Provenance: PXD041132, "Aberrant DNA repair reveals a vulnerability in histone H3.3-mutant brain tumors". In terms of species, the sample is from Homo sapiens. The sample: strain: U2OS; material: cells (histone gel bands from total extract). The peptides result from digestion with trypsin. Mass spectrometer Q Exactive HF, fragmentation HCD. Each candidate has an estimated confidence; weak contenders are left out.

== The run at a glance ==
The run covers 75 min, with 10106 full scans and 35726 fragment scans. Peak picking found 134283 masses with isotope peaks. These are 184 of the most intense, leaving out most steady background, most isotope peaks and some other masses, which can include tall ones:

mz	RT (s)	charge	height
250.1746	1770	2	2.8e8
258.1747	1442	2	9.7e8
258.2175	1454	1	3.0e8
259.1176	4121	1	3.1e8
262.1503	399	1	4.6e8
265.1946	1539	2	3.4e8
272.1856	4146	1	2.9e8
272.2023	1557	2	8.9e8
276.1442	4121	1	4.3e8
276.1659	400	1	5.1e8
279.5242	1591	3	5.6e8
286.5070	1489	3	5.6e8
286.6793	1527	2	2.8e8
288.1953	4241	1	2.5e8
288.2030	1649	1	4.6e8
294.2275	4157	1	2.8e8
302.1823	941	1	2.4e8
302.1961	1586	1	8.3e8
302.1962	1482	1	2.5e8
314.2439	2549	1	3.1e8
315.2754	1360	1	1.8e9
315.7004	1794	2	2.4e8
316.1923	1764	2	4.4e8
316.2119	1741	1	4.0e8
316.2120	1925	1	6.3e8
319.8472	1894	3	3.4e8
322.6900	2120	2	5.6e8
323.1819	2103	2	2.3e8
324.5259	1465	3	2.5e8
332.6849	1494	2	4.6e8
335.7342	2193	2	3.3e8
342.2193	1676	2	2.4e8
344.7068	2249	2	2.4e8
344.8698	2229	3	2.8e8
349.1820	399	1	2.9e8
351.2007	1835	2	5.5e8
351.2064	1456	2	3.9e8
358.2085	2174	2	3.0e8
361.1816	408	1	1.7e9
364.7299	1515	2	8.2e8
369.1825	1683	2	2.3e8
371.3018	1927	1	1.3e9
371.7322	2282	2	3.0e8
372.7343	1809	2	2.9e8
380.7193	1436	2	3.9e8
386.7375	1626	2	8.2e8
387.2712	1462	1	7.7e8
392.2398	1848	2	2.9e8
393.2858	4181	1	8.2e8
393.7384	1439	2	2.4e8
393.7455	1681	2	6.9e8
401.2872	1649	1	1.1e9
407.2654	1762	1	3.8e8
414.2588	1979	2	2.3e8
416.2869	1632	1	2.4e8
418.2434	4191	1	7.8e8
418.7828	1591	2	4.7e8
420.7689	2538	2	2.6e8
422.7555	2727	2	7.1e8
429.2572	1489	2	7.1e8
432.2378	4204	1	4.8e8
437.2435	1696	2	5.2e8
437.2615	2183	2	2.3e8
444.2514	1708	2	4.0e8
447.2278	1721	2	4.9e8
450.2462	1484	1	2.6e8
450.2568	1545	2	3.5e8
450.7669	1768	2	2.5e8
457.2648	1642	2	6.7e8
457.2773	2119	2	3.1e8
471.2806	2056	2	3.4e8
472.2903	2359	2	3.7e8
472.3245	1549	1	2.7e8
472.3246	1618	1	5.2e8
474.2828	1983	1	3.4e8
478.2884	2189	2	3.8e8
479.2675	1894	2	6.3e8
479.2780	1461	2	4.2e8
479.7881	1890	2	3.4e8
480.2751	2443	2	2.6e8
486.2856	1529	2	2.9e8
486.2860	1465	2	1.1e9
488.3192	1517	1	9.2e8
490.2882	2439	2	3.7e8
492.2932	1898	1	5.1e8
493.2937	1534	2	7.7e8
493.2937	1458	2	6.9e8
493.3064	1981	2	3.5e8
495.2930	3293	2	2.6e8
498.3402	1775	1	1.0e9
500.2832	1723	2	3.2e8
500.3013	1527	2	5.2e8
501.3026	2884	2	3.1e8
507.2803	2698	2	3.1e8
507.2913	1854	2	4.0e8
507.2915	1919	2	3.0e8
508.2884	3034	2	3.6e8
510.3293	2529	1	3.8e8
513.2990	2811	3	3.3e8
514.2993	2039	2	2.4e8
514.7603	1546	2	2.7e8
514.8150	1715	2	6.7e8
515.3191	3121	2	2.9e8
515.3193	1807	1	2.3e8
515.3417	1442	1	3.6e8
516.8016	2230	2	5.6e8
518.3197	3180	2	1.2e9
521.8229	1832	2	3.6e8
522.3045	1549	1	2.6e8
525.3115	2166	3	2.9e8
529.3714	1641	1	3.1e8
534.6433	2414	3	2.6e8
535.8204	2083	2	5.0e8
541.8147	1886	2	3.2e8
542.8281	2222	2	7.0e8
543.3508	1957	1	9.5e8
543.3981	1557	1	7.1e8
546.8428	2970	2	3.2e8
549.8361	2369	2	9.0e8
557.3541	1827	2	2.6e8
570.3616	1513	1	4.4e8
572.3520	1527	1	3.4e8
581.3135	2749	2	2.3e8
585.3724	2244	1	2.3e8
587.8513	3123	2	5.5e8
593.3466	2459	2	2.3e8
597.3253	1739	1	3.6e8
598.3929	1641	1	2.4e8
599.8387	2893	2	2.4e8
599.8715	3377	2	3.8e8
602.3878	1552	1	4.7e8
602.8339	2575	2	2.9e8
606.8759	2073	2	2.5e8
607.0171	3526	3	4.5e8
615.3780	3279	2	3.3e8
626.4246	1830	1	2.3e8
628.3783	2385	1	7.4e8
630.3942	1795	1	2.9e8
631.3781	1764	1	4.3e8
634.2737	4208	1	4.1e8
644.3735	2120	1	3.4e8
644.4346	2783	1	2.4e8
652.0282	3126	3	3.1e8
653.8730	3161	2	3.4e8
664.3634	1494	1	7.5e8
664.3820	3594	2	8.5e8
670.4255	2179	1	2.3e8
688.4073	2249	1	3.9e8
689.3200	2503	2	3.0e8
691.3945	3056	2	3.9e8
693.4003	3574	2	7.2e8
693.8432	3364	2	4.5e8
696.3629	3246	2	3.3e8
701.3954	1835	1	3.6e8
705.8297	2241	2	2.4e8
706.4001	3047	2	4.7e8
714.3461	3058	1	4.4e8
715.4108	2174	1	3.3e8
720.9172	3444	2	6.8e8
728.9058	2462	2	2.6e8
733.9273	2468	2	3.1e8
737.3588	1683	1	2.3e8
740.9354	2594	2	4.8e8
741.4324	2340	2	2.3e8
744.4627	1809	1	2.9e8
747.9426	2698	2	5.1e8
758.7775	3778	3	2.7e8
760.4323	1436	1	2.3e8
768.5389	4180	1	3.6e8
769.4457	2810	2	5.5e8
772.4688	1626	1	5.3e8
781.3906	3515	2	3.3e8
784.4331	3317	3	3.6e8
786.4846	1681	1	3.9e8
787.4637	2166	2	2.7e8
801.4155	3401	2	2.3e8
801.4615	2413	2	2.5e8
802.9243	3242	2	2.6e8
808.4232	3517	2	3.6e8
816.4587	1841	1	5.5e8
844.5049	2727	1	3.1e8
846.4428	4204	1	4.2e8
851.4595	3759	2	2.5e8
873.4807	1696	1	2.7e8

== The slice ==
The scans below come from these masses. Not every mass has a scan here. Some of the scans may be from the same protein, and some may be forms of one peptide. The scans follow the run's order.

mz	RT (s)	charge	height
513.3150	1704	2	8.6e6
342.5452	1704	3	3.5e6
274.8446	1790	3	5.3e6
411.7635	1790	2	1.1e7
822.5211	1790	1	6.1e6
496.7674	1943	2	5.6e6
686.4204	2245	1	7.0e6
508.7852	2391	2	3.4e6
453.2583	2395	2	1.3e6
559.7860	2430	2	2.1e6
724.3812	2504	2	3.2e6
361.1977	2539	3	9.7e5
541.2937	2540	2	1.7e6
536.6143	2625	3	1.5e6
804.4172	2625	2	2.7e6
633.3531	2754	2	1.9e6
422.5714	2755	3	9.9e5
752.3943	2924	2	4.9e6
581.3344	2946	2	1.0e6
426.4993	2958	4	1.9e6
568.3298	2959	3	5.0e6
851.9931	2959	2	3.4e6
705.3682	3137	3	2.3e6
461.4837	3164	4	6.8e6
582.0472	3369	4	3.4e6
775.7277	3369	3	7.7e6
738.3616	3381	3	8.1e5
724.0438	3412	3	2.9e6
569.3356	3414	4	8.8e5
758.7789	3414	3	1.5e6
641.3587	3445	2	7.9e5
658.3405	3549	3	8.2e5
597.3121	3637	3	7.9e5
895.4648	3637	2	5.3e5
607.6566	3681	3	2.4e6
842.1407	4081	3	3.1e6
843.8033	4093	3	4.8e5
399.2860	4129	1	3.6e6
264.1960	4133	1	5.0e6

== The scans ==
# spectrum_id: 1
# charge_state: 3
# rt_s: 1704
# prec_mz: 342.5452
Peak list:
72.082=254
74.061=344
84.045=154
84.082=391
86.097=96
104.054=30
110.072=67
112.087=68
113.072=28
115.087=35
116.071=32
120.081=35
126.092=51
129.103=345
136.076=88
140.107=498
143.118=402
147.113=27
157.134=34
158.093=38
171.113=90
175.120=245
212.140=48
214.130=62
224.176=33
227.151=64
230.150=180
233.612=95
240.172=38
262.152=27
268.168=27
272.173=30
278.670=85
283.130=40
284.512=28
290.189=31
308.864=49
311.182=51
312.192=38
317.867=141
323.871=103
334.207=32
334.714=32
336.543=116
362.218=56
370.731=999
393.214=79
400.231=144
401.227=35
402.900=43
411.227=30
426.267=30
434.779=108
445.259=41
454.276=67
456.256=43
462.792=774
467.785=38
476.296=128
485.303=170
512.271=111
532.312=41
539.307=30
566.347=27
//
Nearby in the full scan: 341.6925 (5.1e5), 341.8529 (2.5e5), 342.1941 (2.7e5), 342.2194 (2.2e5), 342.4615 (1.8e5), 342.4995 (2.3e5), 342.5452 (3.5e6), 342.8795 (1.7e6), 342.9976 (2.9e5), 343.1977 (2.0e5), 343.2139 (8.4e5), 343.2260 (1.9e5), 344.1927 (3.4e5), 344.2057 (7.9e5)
Explained peaks: y1 +R at 175.120, y3 +PQ at 400.231, y4++ +R at 278.670, y5++ +K[Propionyl] at 370.731, y6++ +K[Propionyl] at 462.792, y6+++ at 308.864, y1-NH3 at 158.093, y4-NH3 at 539.307, y5-NH3++ at 362.218, y6-NH3++ at 454.276, b2-H2O at 268.168, a1 at 74.061, precursor-H2O+++ at 336.543, internal K[Propionyl]RPQ at 566.347, imm. Q-NH3 at 84.045, imm. R-NH3 at 112.087
ID: TK[Propionyl]K[Propionyl]RPQR 90%

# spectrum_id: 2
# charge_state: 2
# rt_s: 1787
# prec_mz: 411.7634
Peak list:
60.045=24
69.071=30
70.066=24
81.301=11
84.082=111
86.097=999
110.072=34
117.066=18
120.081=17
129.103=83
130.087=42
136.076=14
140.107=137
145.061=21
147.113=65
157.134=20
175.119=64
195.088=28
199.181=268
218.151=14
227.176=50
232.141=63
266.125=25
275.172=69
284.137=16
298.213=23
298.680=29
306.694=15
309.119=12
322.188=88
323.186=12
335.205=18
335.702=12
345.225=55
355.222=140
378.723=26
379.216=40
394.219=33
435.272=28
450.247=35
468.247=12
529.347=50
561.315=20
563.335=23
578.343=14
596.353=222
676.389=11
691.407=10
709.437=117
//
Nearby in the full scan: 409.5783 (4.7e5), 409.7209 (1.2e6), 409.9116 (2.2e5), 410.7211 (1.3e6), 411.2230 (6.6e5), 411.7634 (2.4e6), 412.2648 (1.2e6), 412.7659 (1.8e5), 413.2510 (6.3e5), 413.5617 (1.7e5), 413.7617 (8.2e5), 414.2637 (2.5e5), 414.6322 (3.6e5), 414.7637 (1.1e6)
Explained peaks: y1 +K at 147.113, y2 +A at 218.151, y3 +G at 275.172, y5 +K[Propionyl]H at 596.353, y5++ at 298.680, y6 +L at 709.437, y6++ at 355.222, b2 +IL at 227.176, y1-H2O at 129.103, y1-NH3 at 130.087, y4-H2O at 394.219, a2 at 199.181, internal HG at 195.088, internal HGA at 266.125, internal LK[Propionyl] at 298.213, internal K[Propionyl]H at 322.188, internal LK[Propionyl]H at 435.272, internal K[Propionyl]HGA at 450.247, imm. K-NH3 at 84.082, imm. L/I at 86.097, imm. H at 110.072
ID: ILK[Propionyl]HGAK 90%

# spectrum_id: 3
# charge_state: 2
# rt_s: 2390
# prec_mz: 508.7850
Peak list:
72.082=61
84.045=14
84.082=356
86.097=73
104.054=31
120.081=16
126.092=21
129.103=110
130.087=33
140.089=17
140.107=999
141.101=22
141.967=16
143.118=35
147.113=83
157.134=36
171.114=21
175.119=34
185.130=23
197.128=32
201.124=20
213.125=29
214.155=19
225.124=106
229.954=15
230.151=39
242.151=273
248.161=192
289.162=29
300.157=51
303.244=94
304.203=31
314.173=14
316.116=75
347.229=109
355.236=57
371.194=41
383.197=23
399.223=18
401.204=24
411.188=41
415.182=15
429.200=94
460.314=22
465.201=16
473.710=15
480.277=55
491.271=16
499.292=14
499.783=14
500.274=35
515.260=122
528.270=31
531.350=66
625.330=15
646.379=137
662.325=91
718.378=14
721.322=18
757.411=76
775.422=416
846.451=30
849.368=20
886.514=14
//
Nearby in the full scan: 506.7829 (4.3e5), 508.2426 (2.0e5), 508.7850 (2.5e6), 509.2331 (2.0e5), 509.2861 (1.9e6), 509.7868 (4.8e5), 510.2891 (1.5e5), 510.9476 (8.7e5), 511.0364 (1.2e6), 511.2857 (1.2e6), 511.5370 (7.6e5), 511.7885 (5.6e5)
Explained peaks: y1 +K at 147.113, y2 +T at 248.161, y3 +V at 347.229, y4 +L at 460.314, y5 +A at 531.350, y6 +D at 646.379, y7 +E at 775.422, y8++ +K[Propionyl] at 480.277, b2 +GK[Propionyl] at 242.151, b3 +E at 371.194, y1-H2O at 129.103, y1-NH3 at 130.087, y2-H2O at 230.151, y7-H2O at 757.411, b2-NH3 at 225.124, a2 at 214.155, precursor-H2O++ at 499.783, precursor-NH3++ at 500.274, internal DAL at 300.157, internal EDA at 316.116, internal DALV at 399.223, internal K[Propionyl]ED-H2O at 411.188, internal K[Propionyl]ED at 429.200, imm. V at 72.082, imm. E-H2O at 84.045, imm. K-NH3 at 84.082, imm. L/I at 86.097
ID: GK[Propionyl]EDALVTK 90%

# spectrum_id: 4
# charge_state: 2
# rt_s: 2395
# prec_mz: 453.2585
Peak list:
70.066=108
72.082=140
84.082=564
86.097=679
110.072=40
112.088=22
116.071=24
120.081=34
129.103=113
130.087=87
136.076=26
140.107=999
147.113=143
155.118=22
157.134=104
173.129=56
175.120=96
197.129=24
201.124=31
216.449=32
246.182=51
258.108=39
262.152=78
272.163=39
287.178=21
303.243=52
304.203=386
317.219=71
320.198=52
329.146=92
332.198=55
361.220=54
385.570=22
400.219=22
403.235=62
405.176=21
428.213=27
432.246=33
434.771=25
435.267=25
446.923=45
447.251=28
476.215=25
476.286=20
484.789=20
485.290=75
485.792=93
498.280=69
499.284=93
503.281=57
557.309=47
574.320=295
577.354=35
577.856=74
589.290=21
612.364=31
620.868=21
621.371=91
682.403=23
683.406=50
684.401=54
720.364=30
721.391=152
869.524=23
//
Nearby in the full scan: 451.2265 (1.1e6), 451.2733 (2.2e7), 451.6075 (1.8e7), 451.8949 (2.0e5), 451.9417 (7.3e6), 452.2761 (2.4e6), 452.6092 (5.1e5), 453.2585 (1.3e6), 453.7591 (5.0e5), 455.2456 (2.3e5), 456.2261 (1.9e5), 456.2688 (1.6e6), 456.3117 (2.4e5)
Explained peaks: y1 +K at 147.113, y2 +V at 246.182, y3 +A at 317.219, y4 +D at 432.246, y5 +A at 503.281, y6 +A at 574.320, y7 +F at 721.391, b2 +K[Propionyl]F at 332.198, b3 +A at 403.235, y1-H2O at 129.103, y1-NH3 at 130.087, a1 at 157.134, a2 at 304.203, internal AAD at 258.108, internal AADA at 329.146, internal FAAD at 405.176, imm. V at 72.082, imm. K-NH3 at 84.082, imm. F at 120.081
ID: K[Propionyl]FAADAVK 90%

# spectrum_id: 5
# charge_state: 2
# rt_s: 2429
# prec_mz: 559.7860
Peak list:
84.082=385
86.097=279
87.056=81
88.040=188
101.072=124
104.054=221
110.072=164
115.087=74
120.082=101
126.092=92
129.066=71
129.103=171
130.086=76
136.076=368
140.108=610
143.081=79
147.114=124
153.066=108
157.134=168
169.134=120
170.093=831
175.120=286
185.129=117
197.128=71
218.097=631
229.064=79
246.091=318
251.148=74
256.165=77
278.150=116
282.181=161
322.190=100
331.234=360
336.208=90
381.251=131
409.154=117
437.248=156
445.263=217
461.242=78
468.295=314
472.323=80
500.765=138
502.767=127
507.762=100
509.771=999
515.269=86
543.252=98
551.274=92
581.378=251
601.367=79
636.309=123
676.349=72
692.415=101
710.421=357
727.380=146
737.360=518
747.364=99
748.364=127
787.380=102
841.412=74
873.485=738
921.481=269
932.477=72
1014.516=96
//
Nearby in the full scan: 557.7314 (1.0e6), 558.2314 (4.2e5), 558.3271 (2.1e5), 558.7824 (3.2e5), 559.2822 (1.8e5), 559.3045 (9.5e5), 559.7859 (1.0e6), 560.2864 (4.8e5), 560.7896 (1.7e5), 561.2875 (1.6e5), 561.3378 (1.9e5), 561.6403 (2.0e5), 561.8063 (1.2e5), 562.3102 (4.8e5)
Explained peaks: y1 +K at 147.114, y2 +K[Propionyl] at 331.234, y3 +H at 468.295, y4 +L at 581.378, y5 +E at 710.421, y6 +Y at 873.485, y6++ at 437.248, y7++ +M at 502.767, b2 +NM at 246.091, b3 +Y at 409.154, y1-H2O at 129.103, y1-NH3 at 130.086, y5-H2O at 692.415, b2-NH3 at 229.064, a1 at 87.056, a2 at 218.097, precursor-NH3++ at 551.274, imm. K-NH3 at 84.082, imm. L/I at 86.097, imm. M at 104.054, imm. H at 110.072, imm. Y at 136.076
ID: NMYELHK[Propionyl]K 90%

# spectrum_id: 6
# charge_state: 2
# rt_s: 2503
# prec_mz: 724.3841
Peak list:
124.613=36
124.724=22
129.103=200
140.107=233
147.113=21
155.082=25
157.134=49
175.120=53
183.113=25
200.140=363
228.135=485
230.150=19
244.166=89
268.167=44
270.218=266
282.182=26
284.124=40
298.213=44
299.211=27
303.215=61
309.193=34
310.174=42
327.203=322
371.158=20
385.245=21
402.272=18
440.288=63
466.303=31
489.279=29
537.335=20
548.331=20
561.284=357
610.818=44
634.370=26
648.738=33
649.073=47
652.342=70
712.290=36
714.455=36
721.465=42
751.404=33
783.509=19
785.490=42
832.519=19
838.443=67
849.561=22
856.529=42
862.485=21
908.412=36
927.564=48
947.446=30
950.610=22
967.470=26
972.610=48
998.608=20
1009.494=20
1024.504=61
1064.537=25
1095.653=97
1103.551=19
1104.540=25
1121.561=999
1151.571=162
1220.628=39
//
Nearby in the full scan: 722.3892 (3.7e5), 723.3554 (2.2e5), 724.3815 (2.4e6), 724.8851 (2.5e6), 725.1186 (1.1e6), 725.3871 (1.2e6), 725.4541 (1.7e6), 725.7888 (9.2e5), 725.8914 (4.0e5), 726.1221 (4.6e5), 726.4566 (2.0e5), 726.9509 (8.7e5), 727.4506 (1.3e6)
Explained peaks: y1 +R at 175.120, y2 +K at 303.215, y4 +GE at 489.279, y5 +Y at 652.342, y6 +V at 751.404, y7 +S at 838.443, y9 +GE at 1024.504, y10 +P at 1121.561, y10++ at 561.284, y11 +V at 1220.628, y11++ at 610.818, b2 +NL at 228.135, b3 +V at 327.203, y10-H2O at 1103.551, y10-NH3 at 1104.540, b3-H2O at 309.193, b3-NH3 at 310.174, a2 at 200.140, a3 at 299.211, internal PG at 155.082, internal PGE at 284.124, internal PGES at 371.158
ID: NLVPGESVYGEKR 99%

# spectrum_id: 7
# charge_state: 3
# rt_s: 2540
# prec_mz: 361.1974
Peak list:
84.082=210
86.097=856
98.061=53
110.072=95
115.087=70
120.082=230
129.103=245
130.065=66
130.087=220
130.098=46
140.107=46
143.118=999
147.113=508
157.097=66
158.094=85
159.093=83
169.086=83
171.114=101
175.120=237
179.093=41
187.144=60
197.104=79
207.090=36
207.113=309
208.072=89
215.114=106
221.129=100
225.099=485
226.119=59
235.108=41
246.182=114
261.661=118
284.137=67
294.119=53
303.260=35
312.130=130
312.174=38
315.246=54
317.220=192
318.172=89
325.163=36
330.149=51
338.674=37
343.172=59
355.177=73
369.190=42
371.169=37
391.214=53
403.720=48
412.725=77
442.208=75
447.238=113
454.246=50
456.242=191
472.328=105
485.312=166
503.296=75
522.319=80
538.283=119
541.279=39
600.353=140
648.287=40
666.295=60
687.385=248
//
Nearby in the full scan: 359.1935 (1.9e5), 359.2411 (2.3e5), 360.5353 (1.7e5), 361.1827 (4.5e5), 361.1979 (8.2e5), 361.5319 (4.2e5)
Explained peaks: y1 +K at 147.113, y2 +V at 246.182, y3 +A at 317.220, y4 +W at 503.296, y5 +P at 600.353, y6 +S at 687.385, y7++ +H at 412.725, y8++ +S at 456.242, b2 +GL at 171.114, y1-H2O at 129.103, y1-NH3 at 130.087, y7-H2O++ at 403.720, y8-H2O++ at 447.238, a2 at 143.118, internal SH-CO at 197.104, internal SH-H2O at 207.090, internal SH at 225.099, internal SHS-H2O at 294.119, internal SHS at 312.130, internal PWA at 355.177, internal SPWA at 442.208, internal PWAV at 454.246, imm. K-NH3 at 84.082, imm. L/I at 86.097, imm. H at 110.072, imm. W at 159.093
ID: GLSHSPWAVK 99%

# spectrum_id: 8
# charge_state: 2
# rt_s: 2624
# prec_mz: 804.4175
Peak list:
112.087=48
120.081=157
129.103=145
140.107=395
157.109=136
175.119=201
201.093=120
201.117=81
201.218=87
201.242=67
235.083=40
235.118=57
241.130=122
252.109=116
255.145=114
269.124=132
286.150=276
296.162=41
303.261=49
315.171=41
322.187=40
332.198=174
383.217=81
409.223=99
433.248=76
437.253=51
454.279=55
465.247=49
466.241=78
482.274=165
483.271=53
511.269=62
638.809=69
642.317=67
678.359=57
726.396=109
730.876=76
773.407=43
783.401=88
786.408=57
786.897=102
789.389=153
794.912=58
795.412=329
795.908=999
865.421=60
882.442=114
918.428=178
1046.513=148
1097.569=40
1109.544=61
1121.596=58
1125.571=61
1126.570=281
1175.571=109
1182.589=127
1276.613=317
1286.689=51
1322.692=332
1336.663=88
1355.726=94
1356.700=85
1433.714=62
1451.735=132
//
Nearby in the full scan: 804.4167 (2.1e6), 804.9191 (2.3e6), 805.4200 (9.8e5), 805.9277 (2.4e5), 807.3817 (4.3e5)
Explained peaks: y1 +R at 175.119, y5 at 483.271, y10 at 882.442, y12 +PF at 1126.570, y14 +PV at 1322.692, y15 +E at 1451.735, b2 +RE at 286.150, b4 +PV at 482.274, b6 +PF at 726.396, b11 at 1125.571, b12 +G at 1182.589, b14 +PG at 1336.663, b15 +P at 1433.714, y1-H2O at 157.109, y2-NH3 at 255.145, y4-NH3 at 409.223, y5-NH3 at 466.241, y10-NH3 at 865.421, y12-NH3 at 1109.544, b2-NH3 at 269.124, b4-NH3 at 465.247, a4 at 454.279, a11 at 1097.569, precursor-H2O++ at 795.412, precursor-NH3++ at 795.908, imm. R-NH3 at 112.087, imm. F at 120.081
ID: REPVPFPSGSAGPGPR 99%

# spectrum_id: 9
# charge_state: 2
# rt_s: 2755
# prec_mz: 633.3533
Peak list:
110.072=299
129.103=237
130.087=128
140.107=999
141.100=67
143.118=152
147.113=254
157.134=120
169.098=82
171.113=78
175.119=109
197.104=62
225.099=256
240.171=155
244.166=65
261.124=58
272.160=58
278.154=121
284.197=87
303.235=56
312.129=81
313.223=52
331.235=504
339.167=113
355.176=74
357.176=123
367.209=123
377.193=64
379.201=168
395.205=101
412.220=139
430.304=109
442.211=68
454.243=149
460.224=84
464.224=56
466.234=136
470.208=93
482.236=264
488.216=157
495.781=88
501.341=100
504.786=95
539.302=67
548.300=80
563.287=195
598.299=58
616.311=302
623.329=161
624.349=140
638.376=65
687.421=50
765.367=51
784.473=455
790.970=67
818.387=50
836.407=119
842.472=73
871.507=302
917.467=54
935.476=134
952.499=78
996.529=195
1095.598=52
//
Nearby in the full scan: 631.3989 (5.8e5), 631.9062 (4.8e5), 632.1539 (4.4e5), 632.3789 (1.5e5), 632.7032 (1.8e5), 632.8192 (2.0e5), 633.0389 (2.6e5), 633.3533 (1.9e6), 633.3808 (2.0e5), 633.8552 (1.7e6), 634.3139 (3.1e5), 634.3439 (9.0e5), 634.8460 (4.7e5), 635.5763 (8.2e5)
Against scan 7, the neutral mass is about 184.12 Da heavier. The peaks in common include that scan's b2 and y1. Moved by the same mass: that scan's y2 to 430.304 (y3 here), y3 to 501.341 (y4 here), y4 to 687.421 (y5 here), y5 to 784.473 (y6 here), y6 to 871.507 (y7 here).
Explained peaks: y1 +K at 147.113, y2 +K[Propionyl] at 331.235, y3 +V at 430.304, y4 +A at 501.341, y5 +W at 687.421, y6 +P at 784.473, y7 +S at 871.507, y8++ +H at 504.786, y9 +S at 1095.598, y9++ at 548.300, b2 +GL at 171.113, b4 +SH at 395.205, b5 +S at 482.236, b7 +PW at 765.367, b8 +A at 836.407, b9 +V at 935.476, y1-H2O at 129.103, y1-NH3 at 130.087, y2-H2O at 313.223, y8-H2O++ at 495.781, y9-H2O++ at 539.302, b4-H2O at 377.193, b5-H2O at 464.224, b9-H2O at 917.467, a2 at 143.118, a4 at 367.209, a5 at 454.243, precursor-H2O++ at 624.349, internal SH-CO at 197.104, internal SH at 225.099, internal VK[Propionyl] at 284.197, internal SHS at 312.129, internal PWA at 355.176, internal SPWA at 442.211, imm. H at 110.072
ID: GLSHSPWAVK[Propionyl]K 90%

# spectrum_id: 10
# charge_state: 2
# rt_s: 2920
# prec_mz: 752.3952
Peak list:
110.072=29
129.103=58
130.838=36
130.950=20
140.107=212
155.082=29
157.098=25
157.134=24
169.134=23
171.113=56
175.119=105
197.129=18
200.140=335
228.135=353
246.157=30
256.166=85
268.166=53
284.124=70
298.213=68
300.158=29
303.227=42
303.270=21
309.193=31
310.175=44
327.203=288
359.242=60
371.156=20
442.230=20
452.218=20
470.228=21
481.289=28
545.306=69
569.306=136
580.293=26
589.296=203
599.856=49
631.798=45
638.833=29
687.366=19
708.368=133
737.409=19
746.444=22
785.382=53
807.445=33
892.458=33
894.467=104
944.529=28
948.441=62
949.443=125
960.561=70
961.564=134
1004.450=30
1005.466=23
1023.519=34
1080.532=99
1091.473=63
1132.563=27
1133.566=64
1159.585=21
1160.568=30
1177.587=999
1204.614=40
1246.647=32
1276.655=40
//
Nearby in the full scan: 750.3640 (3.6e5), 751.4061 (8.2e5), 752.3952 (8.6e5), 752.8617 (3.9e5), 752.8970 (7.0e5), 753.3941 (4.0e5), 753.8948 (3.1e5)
Compared with scan 6, the neutral mass is about 56.02 Da heavier. The peaks in common include that scan's b2, b3 and y1. Moved by the same mass: that scan's y2 to 359.242, y4 to 545.306, y5 to 708.368, y6 to 807.445, y7 to 894.467.
Explained peaks: y1 +R at 175.119, y2 +K[Propionyl] at 359.242, y4 +GE at 545.306, y5 +Y at 708.368, y6 +V at 807.445, y7 +S at 894.467, y8 +E at 1023.519, y9 +G at 1080.532, y10 +P at 1177.587, y10++ at 589.296, y11 +V at 1276.655, y11++ at 638.833, b2 +NL at 228.135, b3 +V at 327.203, y10-H2O at 1159.585, y10-NH3 at 1160.568, y10-H2O++ at 580.293, b3-H2O at 309.193, b3-NH3 at 310.175, a2 at 200.140, internal PG at 155.082, internal VP-CO at 169.134, internal VP at 197.129, internal PGE at 284.124, internal PGES at 371.156, internal PGESV at 470.228
ID: NLVPGESVYGEK[Propionyl]R 90%

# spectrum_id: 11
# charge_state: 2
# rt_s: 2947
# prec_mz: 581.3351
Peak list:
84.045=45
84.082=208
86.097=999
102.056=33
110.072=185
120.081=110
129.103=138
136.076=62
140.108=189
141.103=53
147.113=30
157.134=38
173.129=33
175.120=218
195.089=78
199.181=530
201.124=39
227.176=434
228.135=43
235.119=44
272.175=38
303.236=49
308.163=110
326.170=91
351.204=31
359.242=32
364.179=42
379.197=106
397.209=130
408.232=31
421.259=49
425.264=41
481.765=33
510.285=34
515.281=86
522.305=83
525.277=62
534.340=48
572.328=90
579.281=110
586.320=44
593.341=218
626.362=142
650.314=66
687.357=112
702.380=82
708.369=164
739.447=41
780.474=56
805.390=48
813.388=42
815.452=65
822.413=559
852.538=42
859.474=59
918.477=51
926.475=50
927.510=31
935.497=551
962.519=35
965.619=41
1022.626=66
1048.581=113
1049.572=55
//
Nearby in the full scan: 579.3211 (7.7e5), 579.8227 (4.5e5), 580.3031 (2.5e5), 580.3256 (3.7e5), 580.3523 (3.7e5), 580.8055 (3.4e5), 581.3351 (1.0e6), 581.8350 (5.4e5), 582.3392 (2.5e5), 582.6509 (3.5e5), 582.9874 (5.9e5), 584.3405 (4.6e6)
Explained peaks: y1 +R at 175.120, y2 +K[Propionyl] at 359.242, y3 +Y at 522.305, y4 +A at 593.341, y5 +D at 708.369, y6 +N at 822.413, y7 +I at 935.497, y8 +L at 1048.581, b2 +IL at 227.176, y6-NH3 at 805.390, y7-NH3 at 918.477, a2 at 199.181, precursor-H2O++ at 572.328, internal IN at 228.135, imm. L/I at 86.097, imm. Y at 136.076
ID: ILINDAYK[Propionyl]R 90%

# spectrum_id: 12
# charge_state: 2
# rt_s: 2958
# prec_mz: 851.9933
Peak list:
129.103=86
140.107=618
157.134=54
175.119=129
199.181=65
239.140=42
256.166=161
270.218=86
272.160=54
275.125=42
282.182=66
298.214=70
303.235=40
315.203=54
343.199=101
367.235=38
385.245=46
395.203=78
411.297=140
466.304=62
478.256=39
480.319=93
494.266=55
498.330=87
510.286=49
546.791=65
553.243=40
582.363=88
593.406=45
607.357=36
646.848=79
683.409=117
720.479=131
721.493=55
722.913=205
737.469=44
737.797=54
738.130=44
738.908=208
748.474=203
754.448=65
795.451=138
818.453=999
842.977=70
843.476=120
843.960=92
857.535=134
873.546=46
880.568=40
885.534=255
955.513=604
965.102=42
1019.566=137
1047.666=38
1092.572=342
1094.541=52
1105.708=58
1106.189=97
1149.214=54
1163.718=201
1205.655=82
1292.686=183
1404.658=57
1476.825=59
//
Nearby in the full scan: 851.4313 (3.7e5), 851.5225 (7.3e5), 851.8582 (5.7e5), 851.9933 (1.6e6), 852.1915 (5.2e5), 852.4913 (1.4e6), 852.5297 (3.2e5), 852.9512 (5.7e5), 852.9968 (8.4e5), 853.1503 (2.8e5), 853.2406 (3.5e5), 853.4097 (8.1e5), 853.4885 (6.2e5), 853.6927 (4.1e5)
Explained peaks: y1 +R at 175.119, y3 +GY at 395.203, y5 +IV at 607.357, y7 +PN at 818.453, y8 +H at 955.513, y8++ at 478.256, y9 +H at 1092.572, y9++ at 546.791, y10 +L at 1205.655, y11 +S at 1292.686, y11++ at 646.848, y12++ +K[Propionyl] at 738.908, y13++ +L at 795.451, b3 +ILK[Propionyl] at 411.297, b4 +S at 498.330, b6 +LH at 748.474, b7 +H at 885.534, b12++ at 683.409, b4-H2O at 480.319, b5-H2O at 593.406, a2 at 199.181, a6 at 720.479, a7 at 857.535, precursor-NH3++ at 843.476, internal LK[Propionyl]-CO at 270.218, internal K[Propionyl]S at 272.160, internal HH at 275.125, internal LK[Propionyl] at 298.214, internal LK[Propionyl]S-H2O at 367.235, internal LK[Propionyl]S at 385.245
ID: ILK[Propionyl]SLHHPNIVGYR 90%

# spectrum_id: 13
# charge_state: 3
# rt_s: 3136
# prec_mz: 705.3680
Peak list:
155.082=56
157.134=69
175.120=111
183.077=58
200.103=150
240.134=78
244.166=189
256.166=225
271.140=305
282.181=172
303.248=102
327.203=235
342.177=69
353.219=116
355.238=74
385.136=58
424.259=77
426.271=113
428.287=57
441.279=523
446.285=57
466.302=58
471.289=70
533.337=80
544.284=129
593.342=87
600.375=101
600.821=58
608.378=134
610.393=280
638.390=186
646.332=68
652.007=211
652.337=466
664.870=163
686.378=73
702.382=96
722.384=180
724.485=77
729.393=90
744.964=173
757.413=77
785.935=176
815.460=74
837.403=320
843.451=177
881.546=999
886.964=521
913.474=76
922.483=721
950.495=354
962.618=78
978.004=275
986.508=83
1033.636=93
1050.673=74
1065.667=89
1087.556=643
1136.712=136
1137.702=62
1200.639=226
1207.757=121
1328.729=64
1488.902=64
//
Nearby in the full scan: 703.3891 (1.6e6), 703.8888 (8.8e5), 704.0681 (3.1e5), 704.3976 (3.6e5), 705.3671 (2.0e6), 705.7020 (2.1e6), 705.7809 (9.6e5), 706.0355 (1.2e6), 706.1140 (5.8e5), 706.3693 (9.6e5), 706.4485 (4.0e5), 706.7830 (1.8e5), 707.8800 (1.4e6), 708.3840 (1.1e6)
Explained peaks: y1 +R at 175.120, y4 +K[Propionyl]SF at 593.342, y5 +E at 722.384, y7 +LD at 950.495, y8 +H at 1087.556, y8++ at 544.284, y9 +I at 1200.639, y9++ at 600.821, y10 +K at 1328.729, y10++ at 664.870, y11++ +E at 729.393, y12++ +L at 785.935, y13++ +D at 843.451, y14++ +S at 886.964, y15++ +A at 922.483, y16++ +Q at 986.508, b3 +AAQ at 271.140, b4 +A at 342.177, y15-H2O++ at 913.474, y16-NH3++ at 978.004, internal AQ at 200.103
ID: AAQASDLEKIHLDEK[Propionyl]SFR 85%; none of these 15%

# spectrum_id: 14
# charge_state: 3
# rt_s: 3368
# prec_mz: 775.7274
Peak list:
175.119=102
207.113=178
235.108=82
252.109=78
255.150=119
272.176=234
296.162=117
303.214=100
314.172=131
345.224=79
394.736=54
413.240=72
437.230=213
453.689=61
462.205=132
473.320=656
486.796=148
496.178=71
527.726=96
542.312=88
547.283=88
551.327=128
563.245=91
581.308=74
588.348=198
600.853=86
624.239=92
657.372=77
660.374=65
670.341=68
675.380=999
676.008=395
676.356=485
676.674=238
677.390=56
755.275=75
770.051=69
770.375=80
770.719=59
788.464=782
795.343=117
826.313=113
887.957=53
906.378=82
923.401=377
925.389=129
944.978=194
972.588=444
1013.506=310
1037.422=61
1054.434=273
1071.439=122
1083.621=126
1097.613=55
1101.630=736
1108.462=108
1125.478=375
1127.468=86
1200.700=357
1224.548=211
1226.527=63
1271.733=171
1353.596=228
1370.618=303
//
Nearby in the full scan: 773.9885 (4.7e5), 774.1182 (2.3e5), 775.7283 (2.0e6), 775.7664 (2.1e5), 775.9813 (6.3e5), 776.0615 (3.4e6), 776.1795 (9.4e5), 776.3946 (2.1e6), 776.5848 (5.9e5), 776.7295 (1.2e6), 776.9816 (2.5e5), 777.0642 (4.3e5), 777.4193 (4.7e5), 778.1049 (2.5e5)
Explained peaks: y2 +RK at 303.214, y4 +GI at 473.320, y5 +D at 588.348, y6 +S at 675.380, y7 +L at 788.464, y7++ at 394.736, y8 +K[Propionyl] at 972.588, y8++ at 486.796, y9 +E at 1101.630, y10 +V at 1200.700, y10++ at 600.853, y11 +A at 1271.733, y15++ at 887.957, y16++ +N at 944.978, y17++ +H at 1013.506, y17+++ at 676.008, b3 +WLH at 437.230, b6 +NED at 795.343, b7 +Q at 923.401, b7++ at 462.205, b8 +M at 1054.434, b8++ at 527.726, b9 +A at 1125.478, b9++ at 563.245, b10 +V at 1224.548, b11 +E at 1353.596, y6-H2O at 657.372, y9-H2O at 1083.621, y9-H2O++ at 542.312, b7-NH3 at 906.378, b7-NH3++ at 453.689, b8-NH3 at 1037.422, b9-NH3 at 1108.462, a2 at 272.176, precursor-NH3+++ at 770.051, internal HN at 252.109, internal EK[Propionyl]-H2O at 296.162, internal EK[Propionyl] at 314.172, internal VEK[Propionyl] at 413.240, internal HNED at 496.178
ID: WLHNEDQMAVEK[Propionyl]LSDGIRK 90%

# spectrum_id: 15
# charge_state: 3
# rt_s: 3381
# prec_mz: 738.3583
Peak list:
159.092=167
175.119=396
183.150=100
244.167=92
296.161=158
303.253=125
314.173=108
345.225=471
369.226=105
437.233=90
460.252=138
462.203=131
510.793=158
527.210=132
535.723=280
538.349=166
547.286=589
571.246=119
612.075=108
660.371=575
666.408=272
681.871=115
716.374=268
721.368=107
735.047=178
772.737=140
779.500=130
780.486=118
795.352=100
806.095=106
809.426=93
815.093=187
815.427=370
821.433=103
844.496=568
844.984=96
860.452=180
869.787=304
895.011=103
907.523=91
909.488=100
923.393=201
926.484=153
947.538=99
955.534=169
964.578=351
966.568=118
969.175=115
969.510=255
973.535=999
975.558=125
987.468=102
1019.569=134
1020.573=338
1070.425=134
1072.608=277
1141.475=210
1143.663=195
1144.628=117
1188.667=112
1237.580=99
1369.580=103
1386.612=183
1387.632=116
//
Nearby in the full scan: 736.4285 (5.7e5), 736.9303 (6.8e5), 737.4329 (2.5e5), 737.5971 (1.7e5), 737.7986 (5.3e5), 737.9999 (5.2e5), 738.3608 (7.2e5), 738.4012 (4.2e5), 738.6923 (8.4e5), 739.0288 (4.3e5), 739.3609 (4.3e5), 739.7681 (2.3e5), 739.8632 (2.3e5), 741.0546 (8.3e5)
Compared with scan 14, this peptide measures about 112.11 Da lighter. Shared peaks include that scan's b3, b6, b7 and b7++.
Explained peaks: y1 +R at 175.119, y3 +GI at 345.225, y4 +D at 460.252, y5 +S at 547.286, y6 +L at 660.371, y7 +K[Propionyl] at 844.496, y8 +E at 973.535, y9 +V at 1072.608, b3 +WLH at 437.233, b6 +NED at 795.352, b7 +Q at 923.393, b7++ at 462.203, b8 +M[Oxidation] at 1070.425, b8++ at 535.723, b9 +A at 1141.475, b9++ at 571.246, b11 +VE at 1369.580, y8-H2O at 955.534, b8-NH3++ at 527.210, internal EK[Propionyl]-H2O at 296.161, internal EK[Propionyl] at 314.173, imm. W at 159.092
ID: WLHNEDQM[Oxidation]AVEK[Propionyl]LSDGIR 90%

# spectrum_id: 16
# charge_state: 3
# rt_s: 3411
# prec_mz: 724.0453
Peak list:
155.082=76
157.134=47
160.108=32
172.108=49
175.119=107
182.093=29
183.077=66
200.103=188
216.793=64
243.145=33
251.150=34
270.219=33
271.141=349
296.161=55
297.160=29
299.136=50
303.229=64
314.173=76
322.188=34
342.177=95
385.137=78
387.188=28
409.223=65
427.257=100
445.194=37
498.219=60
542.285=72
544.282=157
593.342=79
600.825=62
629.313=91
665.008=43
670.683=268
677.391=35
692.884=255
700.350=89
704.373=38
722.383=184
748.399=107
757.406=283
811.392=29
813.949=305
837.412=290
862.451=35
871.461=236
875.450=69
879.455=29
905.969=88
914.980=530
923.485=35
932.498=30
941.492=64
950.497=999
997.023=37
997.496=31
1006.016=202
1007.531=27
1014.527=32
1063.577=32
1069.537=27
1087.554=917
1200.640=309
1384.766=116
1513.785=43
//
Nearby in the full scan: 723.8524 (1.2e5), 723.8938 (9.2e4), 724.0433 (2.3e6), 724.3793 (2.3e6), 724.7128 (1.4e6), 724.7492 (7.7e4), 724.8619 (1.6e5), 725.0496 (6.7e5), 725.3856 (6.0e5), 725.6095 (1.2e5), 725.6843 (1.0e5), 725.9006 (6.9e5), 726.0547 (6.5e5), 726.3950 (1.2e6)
Compared with scan 13, this peptide measures about 56.03 Da heavier. The peaks in common include that scan's y1, y4, y5, y7, y8, y8++, y9 and y9++. Moved by the same mass, divided by the ion's charge: scan 13's y10 to 1384.766, y10++ to 692.884, y11++ to 757.406, y12++ to 813.949, y13++ to 871.461.
Explained peaks: y1 +R at 175.119, y2 +F at 322.188, y3 +S at 409.223, y4 +K[Propionyl] at 593.342, y5 +E at 722.383, y6 +D at 837.412, y7 +L at 950.497, y8 +H at 1087.554, y8++ at 544.282, y9 +I at 1200.640, y9++ at 600.825, y10 +K[Propionyl] at 1384.766, y10++ at 692.884, y11++ +E at 757.406, y12++ +L at 813.949, y13++ +D at 871.461, y14++ +S at 914.980, y16++ +QA at 1014.527, b3 +AAQ at 271.141, b4 +A at 342.177, b10++ at 542.285, y5-H2O at 704.373, y8-H2O at 1069.537, y11-H2O++ at 748.399, y13-H2O++ at 862.451, y14-H2O++ at 905.969, y15-H2O++ at 941.492, y16-NH3++ at 1006.016, a3 at 243.145, internal AQ-CO at 172.108, internal AQ at 200.103, internal IH at 251.150, internal EK[Propionyl]-H2O at 296.161, internal EK[Propionyl] at 314.173, internal ASDL at 387.188, internal LEK[Propionyl] at 427.257, internal SDLE at 445.194
ID: AAQASDLEK[Propionyl]IHLDEK[Propionyl]SFR 90%

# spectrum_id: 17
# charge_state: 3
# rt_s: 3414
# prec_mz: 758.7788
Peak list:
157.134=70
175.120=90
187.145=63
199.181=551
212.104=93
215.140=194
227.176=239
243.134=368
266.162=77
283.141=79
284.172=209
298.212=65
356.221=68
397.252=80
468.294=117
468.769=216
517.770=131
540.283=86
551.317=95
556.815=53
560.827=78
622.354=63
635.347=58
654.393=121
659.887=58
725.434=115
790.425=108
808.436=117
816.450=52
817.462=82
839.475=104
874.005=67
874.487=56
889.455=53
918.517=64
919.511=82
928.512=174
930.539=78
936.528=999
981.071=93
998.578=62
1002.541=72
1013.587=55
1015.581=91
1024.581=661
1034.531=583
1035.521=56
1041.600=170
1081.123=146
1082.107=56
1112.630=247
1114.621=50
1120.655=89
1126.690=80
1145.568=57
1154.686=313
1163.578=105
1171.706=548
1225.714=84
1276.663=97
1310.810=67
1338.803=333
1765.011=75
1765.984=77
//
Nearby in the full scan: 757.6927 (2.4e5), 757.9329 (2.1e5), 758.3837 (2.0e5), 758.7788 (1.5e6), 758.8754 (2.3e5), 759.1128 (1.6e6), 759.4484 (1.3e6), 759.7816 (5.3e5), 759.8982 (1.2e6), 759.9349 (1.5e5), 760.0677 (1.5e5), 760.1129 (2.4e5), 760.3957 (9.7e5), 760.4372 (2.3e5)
Explained peaks: y2 +HK at 284.172, y3 +L at 397.252, y4 +A at 468.294, y6 +SV at 654.393, y7 +A at 725.434, y8 +N at 839.475, y9 +P at 936.528, y9++ at 468.769, y10 +K[Propionyl] at 1120.655, y10++ at 560.827, y15++ at 874.005, y16++ +I at 930.539, y17++ +T at 981.071, y18++ +S at 1024.581, y19++ +L at 1081.123, b2 +IL at 227.176, b8 at 928.512, b9 +L at 1041.600, b10 +L at 1154.686, b11 +K[Propionyl] at 1338.803, y2-H2O at 266.162, y9-H2O at 918.517, y9-NH3 at 919.511, y18-H2O++ at 1015.581, a2 at 199.181, a10 at 1126.690, a11 at 1310.810, internal TI-CO at 187.145, internal PN at 212.104, internal TI at 215.140, internal EL at 243.134, internal PNA at 283.141, internal LK[Propionyl] at 298.212, internal ELL at 356.221, internal PNASVA at 540.283
ID: ILSTIDRELLK[Propionyl]PNASVALHK 90%

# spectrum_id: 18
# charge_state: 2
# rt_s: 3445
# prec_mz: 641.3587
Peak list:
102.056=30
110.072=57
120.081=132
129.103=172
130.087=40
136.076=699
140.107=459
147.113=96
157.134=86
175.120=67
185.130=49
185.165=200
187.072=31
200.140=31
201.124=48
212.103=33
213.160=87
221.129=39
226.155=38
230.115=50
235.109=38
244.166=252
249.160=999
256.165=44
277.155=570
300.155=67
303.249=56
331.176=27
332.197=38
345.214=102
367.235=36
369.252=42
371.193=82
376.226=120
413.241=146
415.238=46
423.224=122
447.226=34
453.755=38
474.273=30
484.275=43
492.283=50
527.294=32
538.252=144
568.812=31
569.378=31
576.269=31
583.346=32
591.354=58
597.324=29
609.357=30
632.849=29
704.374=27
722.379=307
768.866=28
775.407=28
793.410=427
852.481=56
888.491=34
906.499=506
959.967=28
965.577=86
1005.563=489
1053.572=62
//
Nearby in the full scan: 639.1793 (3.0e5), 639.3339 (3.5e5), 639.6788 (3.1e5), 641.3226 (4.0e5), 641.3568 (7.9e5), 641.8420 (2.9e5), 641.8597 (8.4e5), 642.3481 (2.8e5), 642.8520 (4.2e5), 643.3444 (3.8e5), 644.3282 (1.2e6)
Explained peaks: y1 +K at 147.113, y3 +FE at 423.224, y4 +D at 538.252, y5 +K[Propionyl] at 722.379, y6 +A at 793.410, y7 +L at 906.499, y7++ at 453.755, y8 +V at 1005.563, b2 +YI at 277.155, b3 +V at 376.226, y1-H2O at 129.103, y1-NH3 at 130.087, y6-H2O at 775.407, y7-H2O at 888.491, a2 at 249.160, precursor-NH3++ at 632.849, internal LA-CO at 157.134, internal LA at 185.130, internal IV-CO at 185.165, internal IV at 213.160, internal AK[Propionyl] at 256.165, internal K[Propionyl]D at 300.155, internal LAK[Propionyl] at 369.252, internal AK[Propionyl]D at 371.193, internal K[Propionyl]DF at 447.226, internal LAK[Propionyl]D at 484.275, internal K[Propionyl]DFE at 576.269, imm. E at 102.056, imm. F at 120.081, imm. Y at 136.076
ID: YIVLAK[Propionyl]DFEK 90%

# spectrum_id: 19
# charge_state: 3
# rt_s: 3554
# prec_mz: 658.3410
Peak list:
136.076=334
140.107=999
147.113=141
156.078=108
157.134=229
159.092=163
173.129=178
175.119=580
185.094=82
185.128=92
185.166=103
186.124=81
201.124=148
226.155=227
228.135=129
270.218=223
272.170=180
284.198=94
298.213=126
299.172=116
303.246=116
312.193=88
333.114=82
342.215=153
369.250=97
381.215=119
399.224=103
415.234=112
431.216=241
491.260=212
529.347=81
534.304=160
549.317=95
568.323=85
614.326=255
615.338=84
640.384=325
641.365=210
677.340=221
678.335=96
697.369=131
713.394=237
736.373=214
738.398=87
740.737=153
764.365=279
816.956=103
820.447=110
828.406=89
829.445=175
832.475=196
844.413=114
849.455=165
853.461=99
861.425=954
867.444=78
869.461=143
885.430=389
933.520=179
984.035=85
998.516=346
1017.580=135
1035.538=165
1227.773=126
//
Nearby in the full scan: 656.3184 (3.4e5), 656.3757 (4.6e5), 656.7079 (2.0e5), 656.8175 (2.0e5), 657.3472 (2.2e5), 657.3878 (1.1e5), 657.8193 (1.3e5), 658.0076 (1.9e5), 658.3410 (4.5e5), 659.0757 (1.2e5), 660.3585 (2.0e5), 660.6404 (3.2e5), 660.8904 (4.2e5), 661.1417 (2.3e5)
Explained peaks: y1 +R at 175.119, y5 at 491.260, y6 +W at 677.340, y7 +S at 764.365, y8 +P at 861.425, y8++ at 431.216, b4 at 568.323, b5 +E at 697.369, b6 +M at 828.406, b7 +G at 885.430, b8 +I at 998.516, internal GII at 284.198, imm. W at 159.092
ID: FVHK[Propionyl]EMGIIPSWGGTTR picked at isotope +1 90%

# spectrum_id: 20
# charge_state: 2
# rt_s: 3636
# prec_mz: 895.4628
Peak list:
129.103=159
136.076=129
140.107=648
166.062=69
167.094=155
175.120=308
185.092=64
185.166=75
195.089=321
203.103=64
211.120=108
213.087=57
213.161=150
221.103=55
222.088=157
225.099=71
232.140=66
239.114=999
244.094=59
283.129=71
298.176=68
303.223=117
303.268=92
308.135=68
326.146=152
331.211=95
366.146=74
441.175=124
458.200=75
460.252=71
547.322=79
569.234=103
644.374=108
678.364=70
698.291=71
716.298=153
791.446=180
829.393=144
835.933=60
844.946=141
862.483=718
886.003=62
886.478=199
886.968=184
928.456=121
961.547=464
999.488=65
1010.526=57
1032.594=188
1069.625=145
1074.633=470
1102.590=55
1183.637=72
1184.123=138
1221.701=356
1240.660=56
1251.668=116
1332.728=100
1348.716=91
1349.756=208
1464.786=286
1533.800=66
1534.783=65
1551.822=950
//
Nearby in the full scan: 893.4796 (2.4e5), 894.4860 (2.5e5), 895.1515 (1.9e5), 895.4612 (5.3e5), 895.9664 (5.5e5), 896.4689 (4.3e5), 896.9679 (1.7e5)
Explained peaks: y1 +R at 175.120, y2 +G at 232.140, y3 +V at 331.211, y4 +E at 460.252, y5 +K[Propionyl] at 644.374, y6 +F at 791.446, y7 +A at 862.483, y8 +V at 961.547, y9 +L at 1074.633, y10 +F at 1221.701, y11 +Q at 1349.756, y12 +D at 1464.786, y13 +S at 1551.822, y14++ +H at 844.946, b2 +TH at 239.114, b3 +S at 326.146, b4 +D at 441.175, b5 +Q at 569.234, b6 +F at 716.298, b7 +L at 829.393, b8 +V at 928.456, b9 +A at 999.488, y11-NH3 at 1332.728, y13-H2O at 1533.800, y13-NH3 at 1534.783, y14-H2O++ at 835.933, b2-H2O at 221.103, b3-H2O at 308.135, b6-H2O at 698.291, a2 at 211.120, precursor-NH3++ at 886.968, internal LV-CO at 185.166, internal LV at 213.161, internal HS at 225.099, internal DQ at 244.094
ID: THSDQFLVAFK[Propionyl]EVGR 90%

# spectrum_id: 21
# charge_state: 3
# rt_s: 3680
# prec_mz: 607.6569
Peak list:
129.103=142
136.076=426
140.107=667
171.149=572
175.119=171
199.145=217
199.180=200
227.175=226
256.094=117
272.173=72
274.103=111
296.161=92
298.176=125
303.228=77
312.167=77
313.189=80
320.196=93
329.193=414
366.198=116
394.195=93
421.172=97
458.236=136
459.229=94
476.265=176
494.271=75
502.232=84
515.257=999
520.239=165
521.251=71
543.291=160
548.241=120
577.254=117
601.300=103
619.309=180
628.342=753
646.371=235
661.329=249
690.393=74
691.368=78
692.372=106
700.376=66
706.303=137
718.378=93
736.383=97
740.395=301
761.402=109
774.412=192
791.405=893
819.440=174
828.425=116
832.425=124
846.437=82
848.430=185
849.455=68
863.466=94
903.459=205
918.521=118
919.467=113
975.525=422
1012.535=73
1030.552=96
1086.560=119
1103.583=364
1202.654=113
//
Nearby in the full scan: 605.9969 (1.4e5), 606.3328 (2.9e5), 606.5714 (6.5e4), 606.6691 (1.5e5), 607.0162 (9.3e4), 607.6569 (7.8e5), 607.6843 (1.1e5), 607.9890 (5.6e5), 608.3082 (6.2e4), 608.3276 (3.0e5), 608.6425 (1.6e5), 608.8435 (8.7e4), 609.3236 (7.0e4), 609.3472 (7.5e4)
Explained peaks: y1 +R at 175.119, y2 +P at 272.173, y3 +G at 329.193, y4 +E at 458.236, y5 +G at 515.257, y6 +L at 628.342, y7 +Y at 791.405, y8 +K[Propionyl] at 975.525, y9 +Q at 1103.583, y10 +V at 1202.654, b2 +VV at 199.145, b6 at 619.309, b7 +V at 718.378, b8 +Q at 846.437, b9 +K[Propionyl] at 1030.552, y3-NH3 at 312.167, y9-NH3 at 1086.560, y9-H2O++ at 543.291, b6-H2O at 601.300, b8-H2O at 828.425, a2 at 171.149, internal GSE-H2O at 256.094, internal GSE at 274.103, internal QK[Propionyl] at 313.189, internal GSEF at 421.172, imm. Y at 136.076
ID: VVGSEFVQK[Propionyl]YLGEGPR 90%

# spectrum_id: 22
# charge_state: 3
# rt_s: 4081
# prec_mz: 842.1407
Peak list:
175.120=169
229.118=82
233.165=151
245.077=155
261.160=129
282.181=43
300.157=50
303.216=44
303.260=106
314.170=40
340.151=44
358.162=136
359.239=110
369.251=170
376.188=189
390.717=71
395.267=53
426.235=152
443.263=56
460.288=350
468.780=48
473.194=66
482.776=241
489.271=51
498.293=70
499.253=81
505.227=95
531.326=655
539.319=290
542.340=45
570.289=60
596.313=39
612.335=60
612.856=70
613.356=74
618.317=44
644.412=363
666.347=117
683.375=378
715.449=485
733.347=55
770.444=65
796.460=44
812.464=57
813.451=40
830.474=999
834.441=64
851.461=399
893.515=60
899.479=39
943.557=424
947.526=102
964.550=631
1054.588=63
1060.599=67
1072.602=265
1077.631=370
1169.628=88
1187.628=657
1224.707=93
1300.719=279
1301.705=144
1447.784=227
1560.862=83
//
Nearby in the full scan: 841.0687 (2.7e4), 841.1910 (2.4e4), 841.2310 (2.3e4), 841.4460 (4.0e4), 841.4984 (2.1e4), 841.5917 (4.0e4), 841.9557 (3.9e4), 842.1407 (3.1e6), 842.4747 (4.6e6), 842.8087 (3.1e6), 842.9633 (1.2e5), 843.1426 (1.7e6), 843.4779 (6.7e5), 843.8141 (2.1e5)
Explained peaks: y1 +R at 175.120, y2 +K[Propionyl] at 359.239, y3 +T at 460.288, y4 +A at 531.326, y5 +I at 644.412, y6 +A at 715.449, y7 +D at 830.474, y8 +I at 943.557, y9 +E at 1072.602, y10 +D at 1187.628, y11 +I at 1300.719, y12 +F at 1447.784, y13 +I at 1560.862, b3 +LAK[Propionyl] at 369.251, b4 +E at 498.293, b5 +N at 612.335, b6 +A at 683.375, b7++ +P at 390.717, b8 +A at 851.461, b8++ at 426.235, b9 +I at 964.550, b9++ at 482.776, b10 +I at 1077.631, b10++ at 539.319, b11 +F at 1224.707, b11++ at 612.856, y3-NH3 at 443.263, y7-H2O at 812.464, y7-NH3 at 813.451, y9-H2O at 1054.588, y10-H2O at 1169.628, b6-NH3 at 666.347, b8-NH3 at 834.441, b9-NH3 at 947.526, b10-NH3 at 1060.599, internal ID at 229.118, internal IF-CO at 233.165, internal DE at 245.077, internal IF at 261.160, internal PAI at 282.181, internal IDA at 300.157, internal K[Propionyl]E at 314.170, internal IDE-H2O at 340.151, internal IDE at 358.162, internal FID at 376.188, internal PAII at 395.267, internal IFID at 489.271, internal AK[Propionyl]EN at 499.253, internal FIDE at 505.227, b11++ isotope at 613.356
ID: LAK[Propionyl]ENAPAIIFIDEIDAIATK[Propionyl]R 70%; none of these 30%

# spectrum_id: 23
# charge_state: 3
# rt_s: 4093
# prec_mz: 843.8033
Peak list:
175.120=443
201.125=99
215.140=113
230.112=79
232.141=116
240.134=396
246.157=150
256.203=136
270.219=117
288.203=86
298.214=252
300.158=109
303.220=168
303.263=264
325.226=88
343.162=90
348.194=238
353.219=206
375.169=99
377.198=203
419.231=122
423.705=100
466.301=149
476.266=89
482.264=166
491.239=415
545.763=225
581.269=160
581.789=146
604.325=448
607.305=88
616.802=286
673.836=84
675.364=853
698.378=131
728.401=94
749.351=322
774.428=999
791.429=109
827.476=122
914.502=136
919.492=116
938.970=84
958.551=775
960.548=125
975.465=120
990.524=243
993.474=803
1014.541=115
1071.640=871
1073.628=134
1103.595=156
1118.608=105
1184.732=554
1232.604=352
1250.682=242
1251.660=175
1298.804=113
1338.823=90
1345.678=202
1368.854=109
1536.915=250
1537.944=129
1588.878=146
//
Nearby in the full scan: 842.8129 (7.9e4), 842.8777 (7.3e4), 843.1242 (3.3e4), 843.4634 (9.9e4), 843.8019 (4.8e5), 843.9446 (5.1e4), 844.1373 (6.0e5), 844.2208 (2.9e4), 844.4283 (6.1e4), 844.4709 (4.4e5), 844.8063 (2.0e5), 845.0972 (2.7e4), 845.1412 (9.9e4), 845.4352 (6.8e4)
Explained peaks: y1 +R at 175.120, y2 +A at 246.157, y3 +M at 377.198, y4 +N at 491.239, y5 +L at 604.325, y6 +A at 675.364, y7 +V at 774.428, y8 +K[Propionyl] at 958.551, y9 +L at 1071.640, y10 +I at 1184.732, y12 +AI at 1368.854, y14 +PA at 1536.915, b2 +YK[Propionyl] at 348.194, b3 +A at 419.231, b6 +SQD at 749.351, b7++ +P at 423.705, b8 +F at 993.474, b9++ +P at 545.763, b11 +AA at 1232.604, b11++ at 616.802, b12 +I at 1345.678, b8-H2O at 975.465, internal PAA at 240.134, internal LK[Propionyl]-CO at 270.219, internal LK[Propionyl] at 298.214, internal PAAI at 353.219, internal PAAII at 466.301
ID: YK[Propionyl]ASQDPFPAAIILK[Propionyl]VALNMAR 80%; none of these 20%

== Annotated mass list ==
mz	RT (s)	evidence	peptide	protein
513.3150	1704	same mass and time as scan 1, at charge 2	TK[Propionyl]K[Propionyl]RPQR	MYL12B (or a close relative)
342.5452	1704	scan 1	TK[Propionyl]K[Propionyl]RPQR	MYL12B (or a close relative)
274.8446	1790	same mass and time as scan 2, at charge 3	ILK[Propionyl]HGAK	MYL12B (or a close relative)
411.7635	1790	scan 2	ILK[Propionyl]HGAK	MYL12B (or a close relative)
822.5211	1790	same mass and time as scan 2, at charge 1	ILK[Propionyl]HGAK	MYL12B (or a close relative)
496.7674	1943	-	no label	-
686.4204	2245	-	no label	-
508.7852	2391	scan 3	GK[Propionyl]EDALVTK	FBL
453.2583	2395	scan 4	K[Propionyl]FAADAVK	TALDO1
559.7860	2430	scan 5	NMYELHK[Propionyl]K	EIF3F
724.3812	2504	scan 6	NLVPGESVYGEKR	FBL
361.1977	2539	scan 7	GLSHSPWAVK	PBK
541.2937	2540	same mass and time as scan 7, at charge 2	GLSHSPWAVK	PBK
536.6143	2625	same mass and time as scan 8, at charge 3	REPVPFPSGSAGPGPR	MBD2
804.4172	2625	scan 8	REPVPFPSGSAGPGPR	MBD2
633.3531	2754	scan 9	GLSHSPWAVK[Propionyl]K	PBK
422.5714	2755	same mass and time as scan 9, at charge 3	GLSHSPWAVK[Propionyl]K	PBK
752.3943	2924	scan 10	NLVPGESVYGEK[Propionyl]R	FBL
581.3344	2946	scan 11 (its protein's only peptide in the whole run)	ILINDAYK[Propionyl]R	AFG3L2 (rests on one peptide)
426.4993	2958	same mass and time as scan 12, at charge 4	ILK[Propionyl]SLHHPNIVGYR	PBK
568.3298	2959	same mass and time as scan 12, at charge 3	ILK[Propionyl]SLHHPNIVGYR	PBK
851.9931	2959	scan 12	ILK[Propionyl]SLHHPNIVGYR	PBK
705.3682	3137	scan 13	AAQASDLEKIHLDEK[Propionyl]SFR	TALDO1
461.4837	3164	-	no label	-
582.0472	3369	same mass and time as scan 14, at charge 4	WLHNEDQMAVEK[Propionyl]LSDGIRK	TALDO1
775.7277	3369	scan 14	WLHNEDQMAVEK[Propionyl]LSDGIRK	TALDO1
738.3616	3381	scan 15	WLHNEDQM[Oxidation]AVEK[Propionyl]LSDGIR	TALDO1
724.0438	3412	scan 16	AAQASDLEK[Propionyl]IHLDEK[Propionyl]SFR	TALDO1
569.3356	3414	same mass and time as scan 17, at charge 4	ILSTIDRELLK[Propionyl]PNASVALHK	PSMC4
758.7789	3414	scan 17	ILSTIDRELLK[Propionyl]PNASVALHK	PSMC4
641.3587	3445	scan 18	YIVLAK[Propionyl]DFEK	PSMC4
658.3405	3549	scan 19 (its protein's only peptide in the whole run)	FVHK[Propionyl]EMGIIPSWGGTTR picked at isotope +1	ECHDC1 (rests on one peptide)
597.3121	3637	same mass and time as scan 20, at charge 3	THSDQFLVAFK[Propionyl]EVGR	ATP5F1C
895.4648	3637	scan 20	THSDQFLVAFK[Propionyl]EVGR	ATP5F1C
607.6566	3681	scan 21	VVGSEFVQK[Propionyl]YLGEGPR	PSMC4
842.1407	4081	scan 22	LAK[Propionyl]ENAPAIIFIDEIDAIATK[Propionyl]R (uncertain)	PSMC4, if the peptide is right
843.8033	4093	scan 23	YK[Propionyl]ASQDPFPAAIILK[Propionyl]VALNMAR (uncertain)	PBK, if the peptide is right
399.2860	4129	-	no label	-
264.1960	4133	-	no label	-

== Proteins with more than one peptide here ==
- Scans 1 and 2: 2 peptides of Myosin regulatory light chain 12B (MYL12B, O14950). These scans cover residues 11-17 and 162-168 of its 172 residues. Each could also come from a close relative.
- Scans 3, 6 and 10: 2 peptides of rRNA 2'-O-methyltransferase fibrillarin (FBL, P22087). These scans cover residues 101-122 of its 321 residues.
- Scans 4, 13, 14, 15 and 16: 4 peptides of Transaldolase (TALDO1, P37837). These scans cover residues 278-321 of its 337 residues.
- Scans 7, 9 and 12: 3 peptides of Lymphokine-activated killer T-cell-originated protein kinase (PBK, Q96KB5). These scans cover residues 55-65 and 88-101 of its 322 residues. Scan 23 may belong here too.
- Scans 17, 18 and 21: 3 peptides of 26S proteasome regulatory subunit 6B (PSMC4, P43686). These scans cover residues 115-134, 230-245 and 392-401 of its 418 residues. Scan 22 may belong here too.